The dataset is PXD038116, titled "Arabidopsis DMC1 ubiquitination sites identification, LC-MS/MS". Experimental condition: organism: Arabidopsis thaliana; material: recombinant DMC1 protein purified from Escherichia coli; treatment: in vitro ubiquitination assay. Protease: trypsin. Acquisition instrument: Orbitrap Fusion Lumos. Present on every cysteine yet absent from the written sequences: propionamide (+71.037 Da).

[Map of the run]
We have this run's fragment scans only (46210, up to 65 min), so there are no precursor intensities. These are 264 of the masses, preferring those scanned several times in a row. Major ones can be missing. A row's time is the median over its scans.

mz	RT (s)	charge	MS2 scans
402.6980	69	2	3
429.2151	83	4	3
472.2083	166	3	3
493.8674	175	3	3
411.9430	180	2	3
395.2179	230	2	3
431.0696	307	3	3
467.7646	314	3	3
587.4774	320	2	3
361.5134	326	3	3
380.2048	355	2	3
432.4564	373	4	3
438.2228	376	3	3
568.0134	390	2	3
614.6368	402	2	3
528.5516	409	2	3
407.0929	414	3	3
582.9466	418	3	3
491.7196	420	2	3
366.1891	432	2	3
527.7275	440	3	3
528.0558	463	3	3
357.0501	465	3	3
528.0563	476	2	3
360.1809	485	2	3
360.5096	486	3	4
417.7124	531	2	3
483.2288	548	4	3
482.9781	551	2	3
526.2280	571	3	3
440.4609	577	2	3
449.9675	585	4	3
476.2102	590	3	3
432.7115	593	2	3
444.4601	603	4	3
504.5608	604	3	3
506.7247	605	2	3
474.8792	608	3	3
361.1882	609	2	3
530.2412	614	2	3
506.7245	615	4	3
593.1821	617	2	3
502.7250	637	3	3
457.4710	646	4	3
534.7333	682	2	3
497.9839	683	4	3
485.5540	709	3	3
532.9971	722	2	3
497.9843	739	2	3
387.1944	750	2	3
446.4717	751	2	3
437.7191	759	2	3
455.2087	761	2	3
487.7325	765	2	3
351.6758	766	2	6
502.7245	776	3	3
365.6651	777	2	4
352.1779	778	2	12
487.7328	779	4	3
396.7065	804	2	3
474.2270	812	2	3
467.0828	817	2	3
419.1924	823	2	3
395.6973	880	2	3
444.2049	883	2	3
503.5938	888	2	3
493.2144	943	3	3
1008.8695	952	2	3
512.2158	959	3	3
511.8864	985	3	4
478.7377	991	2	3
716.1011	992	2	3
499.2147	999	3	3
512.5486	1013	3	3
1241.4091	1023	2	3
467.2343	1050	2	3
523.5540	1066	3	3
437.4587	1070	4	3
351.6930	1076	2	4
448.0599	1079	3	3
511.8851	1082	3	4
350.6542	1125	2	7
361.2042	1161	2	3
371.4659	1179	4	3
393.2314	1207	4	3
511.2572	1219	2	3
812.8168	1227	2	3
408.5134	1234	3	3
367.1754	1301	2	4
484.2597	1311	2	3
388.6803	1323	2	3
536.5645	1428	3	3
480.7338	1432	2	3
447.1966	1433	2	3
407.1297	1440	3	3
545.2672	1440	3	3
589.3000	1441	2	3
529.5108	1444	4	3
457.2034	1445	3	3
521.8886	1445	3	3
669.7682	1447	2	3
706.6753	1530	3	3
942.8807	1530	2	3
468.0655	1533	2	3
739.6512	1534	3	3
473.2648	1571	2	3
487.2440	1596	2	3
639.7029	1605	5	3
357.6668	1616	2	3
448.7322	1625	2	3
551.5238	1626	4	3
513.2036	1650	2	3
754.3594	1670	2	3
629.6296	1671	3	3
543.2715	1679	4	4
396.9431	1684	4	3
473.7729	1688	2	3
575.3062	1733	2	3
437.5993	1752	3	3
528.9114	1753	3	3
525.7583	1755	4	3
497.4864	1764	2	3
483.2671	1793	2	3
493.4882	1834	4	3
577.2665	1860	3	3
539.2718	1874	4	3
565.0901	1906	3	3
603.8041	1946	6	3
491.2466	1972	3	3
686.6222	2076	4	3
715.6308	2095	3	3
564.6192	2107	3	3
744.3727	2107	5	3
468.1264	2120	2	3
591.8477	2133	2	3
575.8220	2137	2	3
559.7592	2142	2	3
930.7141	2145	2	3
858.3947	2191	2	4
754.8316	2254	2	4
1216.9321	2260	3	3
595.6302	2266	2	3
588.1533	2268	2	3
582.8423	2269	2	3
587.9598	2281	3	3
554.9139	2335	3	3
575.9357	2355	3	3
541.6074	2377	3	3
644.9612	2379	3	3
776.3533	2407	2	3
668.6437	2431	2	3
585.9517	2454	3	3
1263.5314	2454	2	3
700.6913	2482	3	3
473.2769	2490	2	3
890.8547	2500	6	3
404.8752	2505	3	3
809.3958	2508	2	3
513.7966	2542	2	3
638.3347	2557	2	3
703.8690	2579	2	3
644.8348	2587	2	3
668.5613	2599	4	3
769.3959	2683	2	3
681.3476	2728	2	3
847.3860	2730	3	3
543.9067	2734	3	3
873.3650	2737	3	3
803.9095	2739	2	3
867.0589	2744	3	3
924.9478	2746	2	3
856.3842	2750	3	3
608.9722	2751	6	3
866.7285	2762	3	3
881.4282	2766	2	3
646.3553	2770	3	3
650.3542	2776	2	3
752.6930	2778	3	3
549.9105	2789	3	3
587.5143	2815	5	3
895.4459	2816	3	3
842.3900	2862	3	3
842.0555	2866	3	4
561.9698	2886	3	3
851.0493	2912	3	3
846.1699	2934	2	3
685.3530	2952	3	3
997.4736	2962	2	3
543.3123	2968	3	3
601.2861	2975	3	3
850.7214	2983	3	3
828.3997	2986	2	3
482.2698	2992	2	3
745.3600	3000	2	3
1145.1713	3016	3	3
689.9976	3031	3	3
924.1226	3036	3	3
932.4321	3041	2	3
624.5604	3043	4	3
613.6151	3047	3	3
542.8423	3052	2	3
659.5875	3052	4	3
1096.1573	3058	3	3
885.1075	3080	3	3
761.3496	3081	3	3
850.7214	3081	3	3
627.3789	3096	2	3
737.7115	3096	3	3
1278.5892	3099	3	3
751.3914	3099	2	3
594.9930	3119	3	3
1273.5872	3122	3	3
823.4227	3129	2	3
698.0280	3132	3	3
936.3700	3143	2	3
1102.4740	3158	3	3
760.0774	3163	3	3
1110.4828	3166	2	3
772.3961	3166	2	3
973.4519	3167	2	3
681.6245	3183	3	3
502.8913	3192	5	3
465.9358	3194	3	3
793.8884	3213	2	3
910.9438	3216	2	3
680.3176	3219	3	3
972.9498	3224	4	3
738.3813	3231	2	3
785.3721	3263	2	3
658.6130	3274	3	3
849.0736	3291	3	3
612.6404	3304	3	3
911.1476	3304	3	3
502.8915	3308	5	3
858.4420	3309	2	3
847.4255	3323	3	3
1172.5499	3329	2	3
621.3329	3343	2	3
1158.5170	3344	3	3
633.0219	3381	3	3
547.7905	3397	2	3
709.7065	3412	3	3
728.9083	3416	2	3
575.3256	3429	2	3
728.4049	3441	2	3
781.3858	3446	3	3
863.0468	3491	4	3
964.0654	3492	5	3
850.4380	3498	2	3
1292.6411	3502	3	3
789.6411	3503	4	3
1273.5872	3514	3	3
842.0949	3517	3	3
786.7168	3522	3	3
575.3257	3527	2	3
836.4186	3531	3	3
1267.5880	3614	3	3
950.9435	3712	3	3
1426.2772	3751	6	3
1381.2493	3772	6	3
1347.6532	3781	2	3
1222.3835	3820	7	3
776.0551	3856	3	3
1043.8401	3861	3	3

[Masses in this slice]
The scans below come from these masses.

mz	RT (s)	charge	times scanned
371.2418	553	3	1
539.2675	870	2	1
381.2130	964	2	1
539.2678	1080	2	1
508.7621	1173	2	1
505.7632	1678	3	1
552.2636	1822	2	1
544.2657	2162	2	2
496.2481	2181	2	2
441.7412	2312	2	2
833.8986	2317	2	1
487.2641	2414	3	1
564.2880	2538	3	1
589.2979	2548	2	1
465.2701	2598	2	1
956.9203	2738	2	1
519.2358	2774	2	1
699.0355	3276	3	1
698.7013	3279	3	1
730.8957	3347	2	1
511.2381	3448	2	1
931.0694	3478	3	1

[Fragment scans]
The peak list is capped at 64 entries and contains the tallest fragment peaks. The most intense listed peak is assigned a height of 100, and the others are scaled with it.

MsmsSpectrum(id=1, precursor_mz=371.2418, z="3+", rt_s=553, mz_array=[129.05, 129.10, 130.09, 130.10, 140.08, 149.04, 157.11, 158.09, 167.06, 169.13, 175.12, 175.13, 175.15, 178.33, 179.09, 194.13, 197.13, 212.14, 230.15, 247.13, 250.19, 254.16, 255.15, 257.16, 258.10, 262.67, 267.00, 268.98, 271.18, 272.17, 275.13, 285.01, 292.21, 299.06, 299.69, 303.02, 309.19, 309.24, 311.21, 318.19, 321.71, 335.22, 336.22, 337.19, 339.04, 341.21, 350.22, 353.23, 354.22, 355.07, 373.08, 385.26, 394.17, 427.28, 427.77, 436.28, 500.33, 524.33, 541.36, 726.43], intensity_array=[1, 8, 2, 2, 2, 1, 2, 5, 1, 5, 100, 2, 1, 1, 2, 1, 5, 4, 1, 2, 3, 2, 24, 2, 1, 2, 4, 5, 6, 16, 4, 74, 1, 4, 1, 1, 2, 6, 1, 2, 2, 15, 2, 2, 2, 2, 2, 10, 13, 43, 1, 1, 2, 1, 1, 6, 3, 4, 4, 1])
Ion assignments: no ion series assigned
Putative IDs: unassigned

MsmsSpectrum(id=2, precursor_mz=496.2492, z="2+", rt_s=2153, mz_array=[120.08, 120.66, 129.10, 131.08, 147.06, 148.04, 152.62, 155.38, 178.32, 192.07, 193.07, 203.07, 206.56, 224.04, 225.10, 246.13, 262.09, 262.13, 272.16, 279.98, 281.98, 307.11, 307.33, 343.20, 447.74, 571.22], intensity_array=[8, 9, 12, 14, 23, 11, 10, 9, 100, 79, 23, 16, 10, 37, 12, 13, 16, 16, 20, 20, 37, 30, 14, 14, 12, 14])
Ion assignments: 193.07: y1 +C, 307.11: y2 +N, 272.16: b3 +SAL, 343.20: b4 +A, 131.08: a2
Putative IDs: {"SALAQTINC": "almost certain"}

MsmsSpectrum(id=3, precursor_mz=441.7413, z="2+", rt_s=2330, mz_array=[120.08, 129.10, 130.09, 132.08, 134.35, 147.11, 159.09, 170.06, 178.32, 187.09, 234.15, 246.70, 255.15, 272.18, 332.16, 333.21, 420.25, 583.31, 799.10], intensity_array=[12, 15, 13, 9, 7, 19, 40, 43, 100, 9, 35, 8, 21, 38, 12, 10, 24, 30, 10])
Ion assignments: 147.11: y1 +K, 234.15: y2 +S, 333.21: y3 +V, 420.25: y4 +S, 583.31: y5 +Y, 129.10: y1-H2O, 130.09: y1-NH3, 272.18: a2, 159.09: immonium W
Putative IDs: {"WIYSVSK": "almost certain"}

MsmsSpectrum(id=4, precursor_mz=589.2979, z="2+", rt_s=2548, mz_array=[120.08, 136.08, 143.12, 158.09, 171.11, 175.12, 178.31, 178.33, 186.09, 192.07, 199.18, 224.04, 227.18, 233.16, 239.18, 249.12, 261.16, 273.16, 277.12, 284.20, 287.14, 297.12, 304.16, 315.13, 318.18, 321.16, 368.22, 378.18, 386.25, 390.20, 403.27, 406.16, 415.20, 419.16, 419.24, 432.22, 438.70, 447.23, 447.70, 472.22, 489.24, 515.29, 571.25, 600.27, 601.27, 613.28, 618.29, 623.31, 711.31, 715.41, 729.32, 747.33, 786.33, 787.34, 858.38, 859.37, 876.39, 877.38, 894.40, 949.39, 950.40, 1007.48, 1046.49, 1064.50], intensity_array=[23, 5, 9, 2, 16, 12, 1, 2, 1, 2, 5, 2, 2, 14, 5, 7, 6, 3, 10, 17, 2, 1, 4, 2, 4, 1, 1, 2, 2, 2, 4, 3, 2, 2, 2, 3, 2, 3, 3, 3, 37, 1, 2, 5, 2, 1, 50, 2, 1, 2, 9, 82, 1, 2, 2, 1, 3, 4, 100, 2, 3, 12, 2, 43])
Ion assignments: 175.12: y1 +R, 304.16: y2 +E, 432.22: y3 +Q, 489.24: y4 +G, 618.29: y5 +E, 747.33: y6 +E, 894.40: y7 +F, 447.70: y7++, 1007.48: y8 +L, 1064.50: y9 +G, 171.11: b2 +LG, 284.20: b3 +L, 158.09: y1-NH3, 287.14: y2-NH3, 415.20: y3-NH3, 472.22: y4-NH3, 600.27: y5-H2O, 729.32: y6-H2O, 876.39: y7-H2O, 877.38: y7-NH3, 438.70: y7-H2O++, 1046.49: y9-H2O, 143.12: a2, 186.09: int. GQ, 233.16: int. LF-CO, 249.12: int. FE-CO, 261.16: int. LF, 277.12: int. FE, 297.12: int. EGQ-H2O, 315.13: int. EGQ, 318.18: int. GLF, 390.20: int. LFE, 406.16: int. FEE, 447.23: int. GLFE, 120.08: immonium F
Putative IDs: {"LGLFEEGQER": "almost certain"}

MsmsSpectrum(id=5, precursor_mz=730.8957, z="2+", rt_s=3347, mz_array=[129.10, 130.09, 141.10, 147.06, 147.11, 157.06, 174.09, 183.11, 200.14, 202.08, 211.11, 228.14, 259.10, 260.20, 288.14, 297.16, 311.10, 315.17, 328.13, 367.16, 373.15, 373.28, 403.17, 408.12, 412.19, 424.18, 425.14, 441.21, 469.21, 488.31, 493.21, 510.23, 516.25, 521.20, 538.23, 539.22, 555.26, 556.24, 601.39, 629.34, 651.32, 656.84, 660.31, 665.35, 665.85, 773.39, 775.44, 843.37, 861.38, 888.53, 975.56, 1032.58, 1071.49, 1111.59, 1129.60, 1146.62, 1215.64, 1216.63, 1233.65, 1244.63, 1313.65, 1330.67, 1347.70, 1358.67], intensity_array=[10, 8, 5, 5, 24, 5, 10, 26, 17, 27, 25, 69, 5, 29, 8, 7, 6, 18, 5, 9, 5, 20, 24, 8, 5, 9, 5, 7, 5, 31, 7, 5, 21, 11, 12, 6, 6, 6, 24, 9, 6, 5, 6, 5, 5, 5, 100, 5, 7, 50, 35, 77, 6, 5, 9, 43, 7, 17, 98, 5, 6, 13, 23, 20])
Ion assignments: 147.11: y1 +K, 260.20: y2 +L, 373.28: y3 +I, 488.31: y4 +D, 601.39: y5 +L, 775.44: y6 +C, 888.53: y7 +I, 975.56: y8 +S, 1032.58: y9 +G, 1146.62: y10 +N, 1233.65: y11 +S, 1347.70: y12 +N, 228.14: b2 +IN, 315.17: b3 +S, 129.10: y1-H2O, 130.09: y1-NH3, 1129.60: y10-NH3, 1215.64: y11-H2O, 1216.63: y11-NH3, 1330.67: y12-NH3, 665.35: y12-H2O++, 665.85: y12-NH3++, 211.11: b2-NH3, 297.16: b3-H2O, 412.19: b4-NH3, 469.21: b5-NH3, 555.26: b6-H2O, 556.24: b6-NH3, 843.37: b8-NH3, 200.14: a2, 174.09: int. NS-CO, 202.08: int. NS, 259.10: int. SNG, 288.14: int. IC, 373.15: int. NSNG, 403.17: int. CLD, 516.25: int. ICLD
Putative IDs: {"INSNGSICLDILK": "almost certain"}

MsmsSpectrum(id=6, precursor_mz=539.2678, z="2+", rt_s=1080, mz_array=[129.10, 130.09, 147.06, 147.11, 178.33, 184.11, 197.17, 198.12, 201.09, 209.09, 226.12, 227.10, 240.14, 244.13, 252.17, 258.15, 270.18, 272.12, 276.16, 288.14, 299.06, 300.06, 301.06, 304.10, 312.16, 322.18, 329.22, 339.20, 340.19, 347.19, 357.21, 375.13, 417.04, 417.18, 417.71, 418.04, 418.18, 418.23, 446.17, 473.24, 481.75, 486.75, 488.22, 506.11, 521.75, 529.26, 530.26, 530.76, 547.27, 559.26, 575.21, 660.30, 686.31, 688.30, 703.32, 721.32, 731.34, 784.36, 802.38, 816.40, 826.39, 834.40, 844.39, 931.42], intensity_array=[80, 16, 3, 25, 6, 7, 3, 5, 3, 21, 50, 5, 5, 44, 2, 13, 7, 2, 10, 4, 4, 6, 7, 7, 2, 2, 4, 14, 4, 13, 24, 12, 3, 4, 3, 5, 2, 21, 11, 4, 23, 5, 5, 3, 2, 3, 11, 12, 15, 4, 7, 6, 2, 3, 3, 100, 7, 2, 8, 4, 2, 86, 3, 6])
Ion assignments: 147.11: y1 +K, 276.16: y2 +E, 347.19: y3 +A, 418.23: y4 +A, 547.27: y5 +E, 721.32: y6 +C, 834.40: y7 +I, 417.71: y7++, 481.75: y8++ +K, 244.13: b2 +DK, 357.21: b3 +I, 660.30: b5 +CE, 731.34: b6 +A, 802.38: b7 +A, 931.42: b8 +E, 129.10: y1-H2O, 130.09: y1-NH3, 258.15: y2-H2O, 529.26: y5-H2O, 816.40: y7-H2O, 473.24: y8-NH3++, 226.12: b2-H2O, 227.10: b2-NH3, 339.20: b3-H2O, 329.22: a3, 530.26: parent-H2O++, 530.76: parent-NH3++, 201.09: int. EA, 272.12: int. EAA, 288.14: int. IC, 304.10: int. CE, 375.13: int. CEA, 417.18: int. ICE, 446.17: int. CEAA, 488.22: int. ICEA
Putative IDs: {"DKICEAAEK": "almost certain"}

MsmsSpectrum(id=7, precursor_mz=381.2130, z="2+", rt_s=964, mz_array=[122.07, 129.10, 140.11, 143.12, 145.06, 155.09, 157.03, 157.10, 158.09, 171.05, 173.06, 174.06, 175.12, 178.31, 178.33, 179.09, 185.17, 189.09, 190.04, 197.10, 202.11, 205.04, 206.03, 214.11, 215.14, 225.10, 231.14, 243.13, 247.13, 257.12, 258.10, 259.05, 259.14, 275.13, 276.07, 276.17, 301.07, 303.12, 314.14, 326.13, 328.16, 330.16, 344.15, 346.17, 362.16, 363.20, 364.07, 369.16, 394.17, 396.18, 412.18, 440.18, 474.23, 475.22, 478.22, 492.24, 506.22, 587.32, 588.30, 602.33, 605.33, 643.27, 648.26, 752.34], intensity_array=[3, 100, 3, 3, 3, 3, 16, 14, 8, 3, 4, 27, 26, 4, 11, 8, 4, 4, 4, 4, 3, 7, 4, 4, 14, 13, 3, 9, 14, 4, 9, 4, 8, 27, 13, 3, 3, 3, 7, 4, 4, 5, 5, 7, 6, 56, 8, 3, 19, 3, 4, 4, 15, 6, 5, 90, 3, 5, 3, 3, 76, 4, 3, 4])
Ion assignments: 175.12: y1 +R, 276.17: y2 +T, 363.20: y3 +S, 492.24: y4 +E, 605.33: y5 +I, 157.10: b2 +GV, 158.09: y1-NH3, 259.14: y2-NH3, 346.17: y3-NH3, 474.23: y4-H2O, 475.22: y4-NH3, 587.32: y5-H2O, 588.30: y5-NH3, 129.10: a2, 189.09: int. ST, 215.14: int. IE-CO, 243.13: int. IE, 330.16: int. IES
Putative IDs: {"GVIESTR": "almost certain"}

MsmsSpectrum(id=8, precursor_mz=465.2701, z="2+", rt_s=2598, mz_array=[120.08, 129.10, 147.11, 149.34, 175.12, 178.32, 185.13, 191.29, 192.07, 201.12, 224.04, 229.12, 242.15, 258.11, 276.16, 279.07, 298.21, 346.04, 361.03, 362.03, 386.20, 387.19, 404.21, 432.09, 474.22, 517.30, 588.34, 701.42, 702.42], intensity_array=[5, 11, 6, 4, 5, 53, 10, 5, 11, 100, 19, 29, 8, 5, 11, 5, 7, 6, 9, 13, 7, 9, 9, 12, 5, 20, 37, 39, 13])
Ion assignments: 147.11: y1 +K, 276.16: y2 +E, 404.21: y3 +Q, 517.30: y4 +L, 588.34: y5 +A, 701.42: y6 +L, 229.12: b2 +DL, 129.10: y1-H2O, 386.20: y3-H2O, 387.19: y3-NH3, 201.12: a2, 185.13: int. LA, 242.15: int. LQ, 258.11: int. QE, 298.21: int. LLA
Putative IDs: {"DLLALQEK": "almost certain"}

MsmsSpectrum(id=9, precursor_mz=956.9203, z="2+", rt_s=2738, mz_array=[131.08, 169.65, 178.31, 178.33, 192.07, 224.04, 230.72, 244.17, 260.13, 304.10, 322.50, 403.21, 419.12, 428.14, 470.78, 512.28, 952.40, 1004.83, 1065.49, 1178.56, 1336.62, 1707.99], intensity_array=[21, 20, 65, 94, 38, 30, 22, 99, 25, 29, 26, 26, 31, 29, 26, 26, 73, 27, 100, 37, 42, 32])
Ion assignments: 244.17: y2 +PK, 952.40: y7, 1065.49: y8 +L, 1178.56: y9 +I, 1336.62: y11 +GT, 131.08: a2, 419.12: int. MGDD
Putative IDs: {"SAMGDDGTILCCSCVPK": "highly likely"}

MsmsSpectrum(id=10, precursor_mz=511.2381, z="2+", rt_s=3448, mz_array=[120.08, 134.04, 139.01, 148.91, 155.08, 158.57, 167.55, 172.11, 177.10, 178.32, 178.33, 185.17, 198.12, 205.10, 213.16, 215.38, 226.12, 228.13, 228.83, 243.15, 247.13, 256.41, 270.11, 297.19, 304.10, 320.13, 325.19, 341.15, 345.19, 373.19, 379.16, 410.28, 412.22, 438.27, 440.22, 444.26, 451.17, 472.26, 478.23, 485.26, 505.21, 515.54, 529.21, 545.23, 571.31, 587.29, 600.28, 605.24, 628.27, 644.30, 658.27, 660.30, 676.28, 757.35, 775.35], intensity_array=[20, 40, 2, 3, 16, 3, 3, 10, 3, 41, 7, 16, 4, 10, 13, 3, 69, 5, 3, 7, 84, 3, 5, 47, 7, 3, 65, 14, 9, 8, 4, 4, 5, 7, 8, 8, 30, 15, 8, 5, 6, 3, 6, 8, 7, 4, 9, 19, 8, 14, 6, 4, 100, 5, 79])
Ion assignments: 134.04: y1 +D, 247.13: y2 +L, 571.31: y6, 205.10: b2 +FG, 451.17: b4 +MD, 605.24: b6 +PG, 676.28: b7 +A, 775.35: b8 +V, 658.27: b7-H2O, 177.10: a2, 155.08: int. PG, 185.17: int. VL-CO, 213.16: int. VL, 226.12: int. PGA, 228.13: int. GAV, 270.11: int. DPG, 304.10: int. GMD, 325.19: int. PGAV, 341.15: int. DPGA, 438.27: int. PGAVL, 120.08: immonium F
Putative IDs: {"FGMDPGAVLD": "almost certain"}

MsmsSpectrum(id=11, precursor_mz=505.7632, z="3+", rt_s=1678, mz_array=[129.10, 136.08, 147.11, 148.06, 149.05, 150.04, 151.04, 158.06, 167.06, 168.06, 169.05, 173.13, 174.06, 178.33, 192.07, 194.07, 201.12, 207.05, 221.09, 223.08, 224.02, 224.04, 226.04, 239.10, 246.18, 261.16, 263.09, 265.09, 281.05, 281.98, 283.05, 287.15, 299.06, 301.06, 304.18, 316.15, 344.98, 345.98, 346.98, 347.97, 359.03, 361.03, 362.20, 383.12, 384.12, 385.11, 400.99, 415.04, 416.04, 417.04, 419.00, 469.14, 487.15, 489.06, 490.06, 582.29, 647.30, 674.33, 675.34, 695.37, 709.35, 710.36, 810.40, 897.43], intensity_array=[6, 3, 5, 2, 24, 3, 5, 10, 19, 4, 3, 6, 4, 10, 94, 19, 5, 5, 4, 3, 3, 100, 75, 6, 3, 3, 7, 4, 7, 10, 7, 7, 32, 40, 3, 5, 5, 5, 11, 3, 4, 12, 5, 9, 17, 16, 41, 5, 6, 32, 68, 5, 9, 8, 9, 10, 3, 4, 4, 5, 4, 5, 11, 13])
Ion assignments: no ion series assigned
Putative IDs: none found

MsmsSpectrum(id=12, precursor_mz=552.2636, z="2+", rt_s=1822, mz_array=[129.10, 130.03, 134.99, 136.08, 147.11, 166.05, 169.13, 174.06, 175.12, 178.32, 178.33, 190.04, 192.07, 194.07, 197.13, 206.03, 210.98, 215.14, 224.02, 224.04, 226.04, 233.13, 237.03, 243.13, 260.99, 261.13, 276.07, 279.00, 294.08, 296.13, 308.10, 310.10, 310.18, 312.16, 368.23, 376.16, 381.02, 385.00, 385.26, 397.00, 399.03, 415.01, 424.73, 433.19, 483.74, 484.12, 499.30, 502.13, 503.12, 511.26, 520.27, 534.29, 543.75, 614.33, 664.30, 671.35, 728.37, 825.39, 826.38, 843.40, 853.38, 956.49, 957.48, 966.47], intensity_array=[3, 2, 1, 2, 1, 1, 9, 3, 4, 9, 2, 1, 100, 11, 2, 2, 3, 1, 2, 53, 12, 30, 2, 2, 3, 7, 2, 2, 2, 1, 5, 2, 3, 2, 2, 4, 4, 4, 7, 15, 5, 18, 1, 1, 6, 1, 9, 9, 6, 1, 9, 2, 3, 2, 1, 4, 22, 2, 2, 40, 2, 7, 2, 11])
Ion assignments: 175.12: y1 +R, 385.26: y3 +PL, 499.30: y4 +N, 614.33: y5 +D, 671.35: y6 +G, 728.37: y7 +G, 843.40: y8 +D, 956.49: y9 +L, 261.13: b2 +M[Oxidation]L, 376.16: b3 +D, 368.23: y3-NH3, 825.39: y8-H2O, 826.38: y8-NH3, 197.13: b2-CH4SO, 312.16: b3-CH4SO, 233.13: a2, 520.27: parent-CH4SO++, 543.75: parent-NH3++
Putative IDs: {"M[Oxidation]LDGGDNPLR": "almost certain"}

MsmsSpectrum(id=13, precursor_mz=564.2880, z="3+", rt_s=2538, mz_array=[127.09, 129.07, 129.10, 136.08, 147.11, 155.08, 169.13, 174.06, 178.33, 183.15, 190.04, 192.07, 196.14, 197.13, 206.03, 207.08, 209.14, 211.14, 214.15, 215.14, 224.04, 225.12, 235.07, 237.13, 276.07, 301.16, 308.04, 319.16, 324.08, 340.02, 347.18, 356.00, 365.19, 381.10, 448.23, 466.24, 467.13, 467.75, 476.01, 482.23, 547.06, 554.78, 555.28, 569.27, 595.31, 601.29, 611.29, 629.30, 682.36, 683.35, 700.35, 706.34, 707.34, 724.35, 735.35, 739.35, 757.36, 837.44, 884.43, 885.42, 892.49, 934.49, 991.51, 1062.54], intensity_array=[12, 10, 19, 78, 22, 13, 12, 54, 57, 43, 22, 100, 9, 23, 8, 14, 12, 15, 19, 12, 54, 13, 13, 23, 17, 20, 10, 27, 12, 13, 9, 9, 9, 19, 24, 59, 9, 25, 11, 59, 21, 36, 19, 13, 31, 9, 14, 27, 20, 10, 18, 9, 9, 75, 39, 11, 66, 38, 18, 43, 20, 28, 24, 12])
Ion assignments: 147.11: y1 +K, 319.16: y3 +GD, 482.23: y4 +Y, 595.31: y5 +I, 724.35: y6 +E, 837.44: y7 +I, 934.49: y8 +P, 467.75: y8++, 991.51: y9 +G, 1062.54: y10 +A, 237.13: b2 +HV, 365.19: b3 +Q, 466.24: b4 +T, 629.30: b5 +Y, 700.35: b6 +A, 757.36: b7 +G, 129.10: y1-H2O, 706.34: y6-H2O, 347.18: b3-H2O, 448.23: b4-H2O, 611.29: b5-H2O, 739.35: b7-H2O, 209.14: a2, 127.09: int. GP-CO, 129.07: int. AG, 155.08: int. GP, 183.15: int. PI-CO, 211.14: int. PI, 136.08: immonium Y
Putative IDs: {"HVQTYAGPIEIYGDK": "almost certain"}

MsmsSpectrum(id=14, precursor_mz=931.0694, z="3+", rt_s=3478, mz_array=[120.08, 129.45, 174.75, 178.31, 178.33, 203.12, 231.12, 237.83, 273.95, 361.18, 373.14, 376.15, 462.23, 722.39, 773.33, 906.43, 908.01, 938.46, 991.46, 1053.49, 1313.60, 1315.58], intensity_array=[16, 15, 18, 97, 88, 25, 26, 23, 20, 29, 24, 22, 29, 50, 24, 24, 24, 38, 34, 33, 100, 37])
Ion assignments: 361.18: y3 +GER, 462.23: y4 +T, 722.39: y6 +FI, 938.46: y8 +SE, 1053.49: y9 +D, 1313.60: y11 +PY, 773.33: b8, 373.14: int. DADA, 376.15: int. DPY, 120.08: immonium F
Putative IDs: {"TDADAADLITSDCDPYDSEFITGER": "highly likely"}

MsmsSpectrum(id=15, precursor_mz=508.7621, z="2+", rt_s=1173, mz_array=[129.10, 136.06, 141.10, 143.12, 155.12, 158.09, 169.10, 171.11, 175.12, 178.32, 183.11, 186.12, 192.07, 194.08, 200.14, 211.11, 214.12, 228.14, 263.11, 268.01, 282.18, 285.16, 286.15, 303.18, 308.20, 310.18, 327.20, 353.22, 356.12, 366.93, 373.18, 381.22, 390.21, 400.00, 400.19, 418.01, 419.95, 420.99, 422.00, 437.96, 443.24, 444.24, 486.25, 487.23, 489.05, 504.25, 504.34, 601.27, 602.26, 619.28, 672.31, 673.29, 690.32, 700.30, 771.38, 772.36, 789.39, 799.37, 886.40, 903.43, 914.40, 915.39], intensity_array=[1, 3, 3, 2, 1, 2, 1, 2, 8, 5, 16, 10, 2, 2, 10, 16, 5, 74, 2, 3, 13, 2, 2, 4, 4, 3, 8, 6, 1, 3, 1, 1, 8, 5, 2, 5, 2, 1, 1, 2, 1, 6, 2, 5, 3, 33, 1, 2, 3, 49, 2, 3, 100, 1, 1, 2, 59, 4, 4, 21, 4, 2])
Ion assignments: 175.12: y1 +R, 303.18: y3 +GA, 390.21: y4 +S, 504.25: y5 +N, 619.28: y6 +D, 690.32: y7 +A, 789.39: y8 +V, 903.43: y9 +N, 228.14: b2 +LN, 327.20: b3 +V, 158.09: y1-NH3, 286.15: y3-NH3, 373.18: y4-NH3, 486.25: y5-H2O, 487.23: y5-NH3, 601.27: y6-H2O, 602.26: y6-NH3, 672.31: y7-H2O, 673.29: y7-NH3, 772.36: y8-NH3, 886.40: y9-NH3, 211.11: b2-NH3, 310.18: b3-NH3, 381.22: b4-NH3, 200.14: a2, 143.12: int. VA-CO, 171.11: int. VA, 186.12: int. NV-CO, 214.12: int. NV, 285.16: int. NVA
Putative IDs: {"LNVADNSGAR": "almost certain"}

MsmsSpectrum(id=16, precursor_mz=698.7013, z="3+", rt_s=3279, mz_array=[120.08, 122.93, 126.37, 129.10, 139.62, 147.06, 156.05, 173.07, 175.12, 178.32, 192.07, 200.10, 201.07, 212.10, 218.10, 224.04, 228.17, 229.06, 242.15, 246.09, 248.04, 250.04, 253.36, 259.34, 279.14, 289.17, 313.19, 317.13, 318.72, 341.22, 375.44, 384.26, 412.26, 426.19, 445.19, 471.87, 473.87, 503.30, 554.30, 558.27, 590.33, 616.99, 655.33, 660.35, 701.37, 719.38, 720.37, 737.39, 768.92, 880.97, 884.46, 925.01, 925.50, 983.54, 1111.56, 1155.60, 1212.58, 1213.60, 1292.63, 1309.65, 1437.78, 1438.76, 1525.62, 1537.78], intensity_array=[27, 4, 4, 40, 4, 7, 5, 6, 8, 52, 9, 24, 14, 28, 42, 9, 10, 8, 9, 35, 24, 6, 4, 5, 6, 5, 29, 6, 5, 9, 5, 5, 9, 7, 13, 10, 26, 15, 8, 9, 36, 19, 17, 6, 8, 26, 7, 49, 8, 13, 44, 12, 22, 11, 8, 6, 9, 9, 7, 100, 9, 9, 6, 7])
Ion assignments: 175.12: y1 +R, 289.17: y2 +N, 503.30: y4 +TL, 590.33: y5 +S, 737.39: y6 +F, 884.46: y7 +F, 983.54: y8 +V, 1155.60: y10 +GD, 1309.65: y12 +PG, 655.33: y12++, 719.38: y13++ +K, 768.92: y14++ +V, 925.01: y17++ +AQL, 246.09: b2 +AC, 317.13: b3 +A, 445.19: b4 +Q, 558.27: b5 +L, 1111.56: b11, 720.37: y6-NH3, 1292.63: y12-NH3, 880.97: y16-NH3++, 218.10: a2, 200.10: int. AQ, 212.10: int. PGG, 228.17: int. VK, 242.15: int. QL, 313.19: int. AQL, 412.26: int. AQLV, 120.08: immonium F, 925.50: y17++ isotope
Putative IDs: {"ACAQLVKPGGDVFFSTLNR": "almost certain"}

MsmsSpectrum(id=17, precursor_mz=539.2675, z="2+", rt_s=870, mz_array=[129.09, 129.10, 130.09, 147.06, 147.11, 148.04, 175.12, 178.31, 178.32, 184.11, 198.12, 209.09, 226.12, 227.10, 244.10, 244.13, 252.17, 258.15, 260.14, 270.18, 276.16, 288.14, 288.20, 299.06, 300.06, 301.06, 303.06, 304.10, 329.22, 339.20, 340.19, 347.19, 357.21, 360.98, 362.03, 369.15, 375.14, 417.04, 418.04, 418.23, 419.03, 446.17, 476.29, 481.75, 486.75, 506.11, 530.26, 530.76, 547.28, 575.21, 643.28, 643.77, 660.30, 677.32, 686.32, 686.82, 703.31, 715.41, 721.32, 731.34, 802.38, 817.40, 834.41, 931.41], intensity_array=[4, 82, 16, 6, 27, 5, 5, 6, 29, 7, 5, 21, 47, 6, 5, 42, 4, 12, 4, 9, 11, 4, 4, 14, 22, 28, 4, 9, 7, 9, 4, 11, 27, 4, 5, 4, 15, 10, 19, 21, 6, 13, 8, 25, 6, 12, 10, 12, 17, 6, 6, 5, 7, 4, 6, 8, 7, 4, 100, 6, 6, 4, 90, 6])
Same precursor as scan 6, but 4 min earlier. The peaks in common include that scan's y1, y2, y3, y4, y5, y6, y7 and y8++.
Ion assignments: 147.11: y1 +K, 276.16: y2 +E, 347.19: y3 +A, 418.23: y4 +A, 547.28: y5 +E, 721.32: y6 +C, 834.41: y7 +I, 481.75: y8++ +K, 244.13: b2 +DK, 357.21: b3 +I, 660.30: b5 +CE, 731.34: b6 +A, 802.38: b7 +A, 931.41: b8 +E, 129.10: y1-H2O, 130.09: y1-NH3, 258.15: y2-H2O, 703.31: y6-H2O, 226.12: b2-H2O, 227.10: b2-NH3, 339.20: b3-H2O, 340.19: b3-NH3, 643.28: b5-NH3, 329.22: a3, 530.26: parent-H2O++, 530.76: parent-NH3++, 260.14: int. IC-CO, 288.14: int. IC, 304.10: int. CE, 375.14: int. CEA, 446.17: int. CEAA
Putative IDs: {"DKICEAAEK": "almost certain"}

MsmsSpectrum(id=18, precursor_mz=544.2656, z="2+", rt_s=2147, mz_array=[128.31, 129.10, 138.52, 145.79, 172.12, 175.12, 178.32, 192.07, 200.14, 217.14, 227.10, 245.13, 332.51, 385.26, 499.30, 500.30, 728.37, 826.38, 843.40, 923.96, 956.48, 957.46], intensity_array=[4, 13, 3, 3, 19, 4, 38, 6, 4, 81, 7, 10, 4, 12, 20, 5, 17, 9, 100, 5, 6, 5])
Compared with scan 12, this peptide measures about 16.00 Da lighter. The peaks in common include that scan's y1, y3, y4, y7, y8 and y9. Moved by the same mass: scan 12's b2 to 245.13.
Ion assignments: 175.12: y1 +R, 385.26: y3 +PL, 499.30: y4 +N, 728.37: y7 +GGD, 843.40: y8 +D, 956.48: y9 +L, 245.13: b2 +ML, 826.38: y8-NH3, 217.14: a2
Putative IDs: {"MLDGGDNPLR": "almost certain"}

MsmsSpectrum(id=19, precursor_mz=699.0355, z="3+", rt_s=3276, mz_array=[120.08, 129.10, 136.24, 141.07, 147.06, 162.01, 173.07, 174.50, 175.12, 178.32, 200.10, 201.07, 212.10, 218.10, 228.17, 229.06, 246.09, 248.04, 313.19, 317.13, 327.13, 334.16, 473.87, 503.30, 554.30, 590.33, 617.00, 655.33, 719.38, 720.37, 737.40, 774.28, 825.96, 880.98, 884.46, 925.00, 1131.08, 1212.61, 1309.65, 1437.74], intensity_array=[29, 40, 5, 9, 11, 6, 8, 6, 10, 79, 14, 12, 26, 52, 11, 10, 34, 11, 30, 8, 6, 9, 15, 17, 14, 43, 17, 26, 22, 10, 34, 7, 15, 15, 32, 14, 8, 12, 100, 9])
Ion assignments: 175.12: y1 +R, 503.30: y4 +TLN, 590.33: y5 +S, 737.40: y6 +F, 884.46: y7 +F, 1212.61: y11, 1309.65: y12 +P, 655.33: y12++, 719.38: y13++ +K, 925.00: y17++, 246.09: b2 +AC, 317.13: b3 +A, 720.37: y6-NH3, 880.98: y16-NH3++, 218.10: a2, 200.10: int. AQ, 212.10: int. PGG, 228.17: int. VK, 313.19: int. AQL, 327.13: int. PGGD, 120.08: immonium F
Putative IDs: {"ACAQLVKPGGDVFFSTLNR picked at isotope +1": "almost certain"}

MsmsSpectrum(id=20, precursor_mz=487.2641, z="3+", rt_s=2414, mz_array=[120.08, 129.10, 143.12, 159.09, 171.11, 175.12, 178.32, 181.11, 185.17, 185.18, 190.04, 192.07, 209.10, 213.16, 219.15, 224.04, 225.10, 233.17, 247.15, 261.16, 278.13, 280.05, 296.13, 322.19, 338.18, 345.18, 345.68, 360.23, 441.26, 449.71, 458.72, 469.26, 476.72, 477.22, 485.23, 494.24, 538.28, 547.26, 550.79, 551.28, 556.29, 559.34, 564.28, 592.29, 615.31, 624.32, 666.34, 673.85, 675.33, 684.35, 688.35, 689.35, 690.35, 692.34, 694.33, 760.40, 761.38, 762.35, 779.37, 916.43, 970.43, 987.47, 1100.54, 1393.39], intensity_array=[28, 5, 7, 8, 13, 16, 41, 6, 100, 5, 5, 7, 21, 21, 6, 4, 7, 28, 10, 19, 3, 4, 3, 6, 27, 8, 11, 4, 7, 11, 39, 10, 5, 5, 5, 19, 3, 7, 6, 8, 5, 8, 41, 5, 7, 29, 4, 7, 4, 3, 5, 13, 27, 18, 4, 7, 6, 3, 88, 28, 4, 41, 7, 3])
Ion assignments: 175.12: y1 +R, 338.18: y2 +Y, 564.28: y4 +PE, 692.34: y5 +Q, 779.37: y6 +S, 916.43: y7 +H, 458.72: y7++, 987.47: y8 +A, 494.24: y8++, 1100.54: y9 +L, 624.32: y10++ +F, 673.85: y11++ +V, 213.16: b2 +LV, 360.23: b3 +F, 547.26: y4-NH3, 762.35: y6-NH3, 449.71: y7-H2O++, 485.23: y8-H2O++, 615.31: y10-H2O++, 185.17: a2, 181.11: int. AH-CO, 209.10: int. AH, 219.15: int. VF-CO, 225.10: int. HS, 233.17: int. FL-CO, 247.15: int. VF, 261.16: int. FL, 322.19: int. LAH, 469.26: int. FLAH, 120.08: immonium F
Putative IDs: {"LVFLAHSQPEYR": "almost certain"}

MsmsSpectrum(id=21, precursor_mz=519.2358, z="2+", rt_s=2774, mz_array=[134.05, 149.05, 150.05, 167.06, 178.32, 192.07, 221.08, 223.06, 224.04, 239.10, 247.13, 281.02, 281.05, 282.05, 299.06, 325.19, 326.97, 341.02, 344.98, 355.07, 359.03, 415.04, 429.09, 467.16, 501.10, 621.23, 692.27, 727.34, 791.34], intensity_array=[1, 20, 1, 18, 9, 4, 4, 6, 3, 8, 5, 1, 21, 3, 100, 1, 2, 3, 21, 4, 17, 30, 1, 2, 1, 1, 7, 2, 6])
Relative to scan 10, the neutral mass is about 16.00 Da heavier. Shared peaks include that scan's y1 and y2. Moved by the same mass: that scan's b4 to 467.16, b6 to 621.23, b7 to 692.27, b8 to 791.34.
Ion assignments: 134.05: y1 +D, 247.13: y2 +L, 467.16: b4, 621.23: b6 +PG, 692.27: b7 +A, 791.34: b8 +V, 727.34: b8-CH4SO
Putative IDs: {"FGM[Oxidation]DPGAVLD": "highly likely"}

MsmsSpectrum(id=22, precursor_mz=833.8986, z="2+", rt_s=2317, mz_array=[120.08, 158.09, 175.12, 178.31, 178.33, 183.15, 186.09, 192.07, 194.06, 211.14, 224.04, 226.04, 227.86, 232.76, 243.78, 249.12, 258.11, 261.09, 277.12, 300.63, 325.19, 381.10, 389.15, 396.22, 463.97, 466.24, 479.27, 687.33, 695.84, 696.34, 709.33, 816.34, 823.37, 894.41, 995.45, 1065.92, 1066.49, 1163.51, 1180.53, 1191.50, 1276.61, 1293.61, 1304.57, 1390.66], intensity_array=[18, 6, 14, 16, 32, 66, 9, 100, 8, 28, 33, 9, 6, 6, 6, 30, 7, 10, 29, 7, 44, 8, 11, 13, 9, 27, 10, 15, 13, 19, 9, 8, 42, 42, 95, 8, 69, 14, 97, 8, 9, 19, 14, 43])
Ion assignments: 175.12: y1 +R, 466.24: y3 +YQ, 709.33: y5 +QD, 823.37: y6 +N, 894.41: y7 +A, 995.45: y8 +T, 1066.49: y9 +A, 1180.53: y10 +N, 1293.61: y11 +L, 1390.66: y12 +P, 695.84: y12++, 277.12: b2 +FE, 158.09: y1-NH3, 1163.51: y10-NH3, 1276.61: y11-NH3, 687.33: y12-NH3++, 249.12: a2, 183.15: int. PL-CO, 186.09: int. NA, 211.14: int. PL, 325.19: int. PLN, 396.22: int. PLNA, 120.08: immonium F, 696.34: y12++ isotope
Putative IDs: {"FEPLNATANQDYQR": "almost certain"}

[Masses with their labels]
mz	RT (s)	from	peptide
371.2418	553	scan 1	unlabelled
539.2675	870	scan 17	DKICEAAEK
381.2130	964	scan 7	GVIESTR
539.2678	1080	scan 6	DKICEAAEK
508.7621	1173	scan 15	LNVADNSGAR
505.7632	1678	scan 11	unlabelled
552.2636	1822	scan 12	M[Oxidation]LDGGDNPLR
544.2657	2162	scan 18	MLDGGDNPLR
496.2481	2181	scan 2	SALAQTINC
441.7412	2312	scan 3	WIYSVSK
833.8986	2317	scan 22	FEPLNATANQDYQR
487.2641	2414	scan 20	LVFLAHSQPEYR
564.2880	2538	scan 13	HVQTYAGPIEIYGDK
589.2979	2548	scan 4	LGLFEEGQER
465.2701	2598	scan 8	DLLALQEK
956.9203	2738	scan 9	SAMGDDGTILCCSCVPK
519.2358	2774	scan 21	FGM[Oxidation]DPGAVLD
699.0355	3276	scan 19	ACAQLVKPGGDVFFSTLNR picked at isotope +1
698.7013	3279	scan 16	ACAQLVKPGGDVFFSTLNR
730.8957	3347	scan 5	INSNGSICLDILK
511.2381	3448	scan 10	FGMDPGAVLD
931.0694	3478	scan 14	TDADAADLITSDCDPYDSEFITGER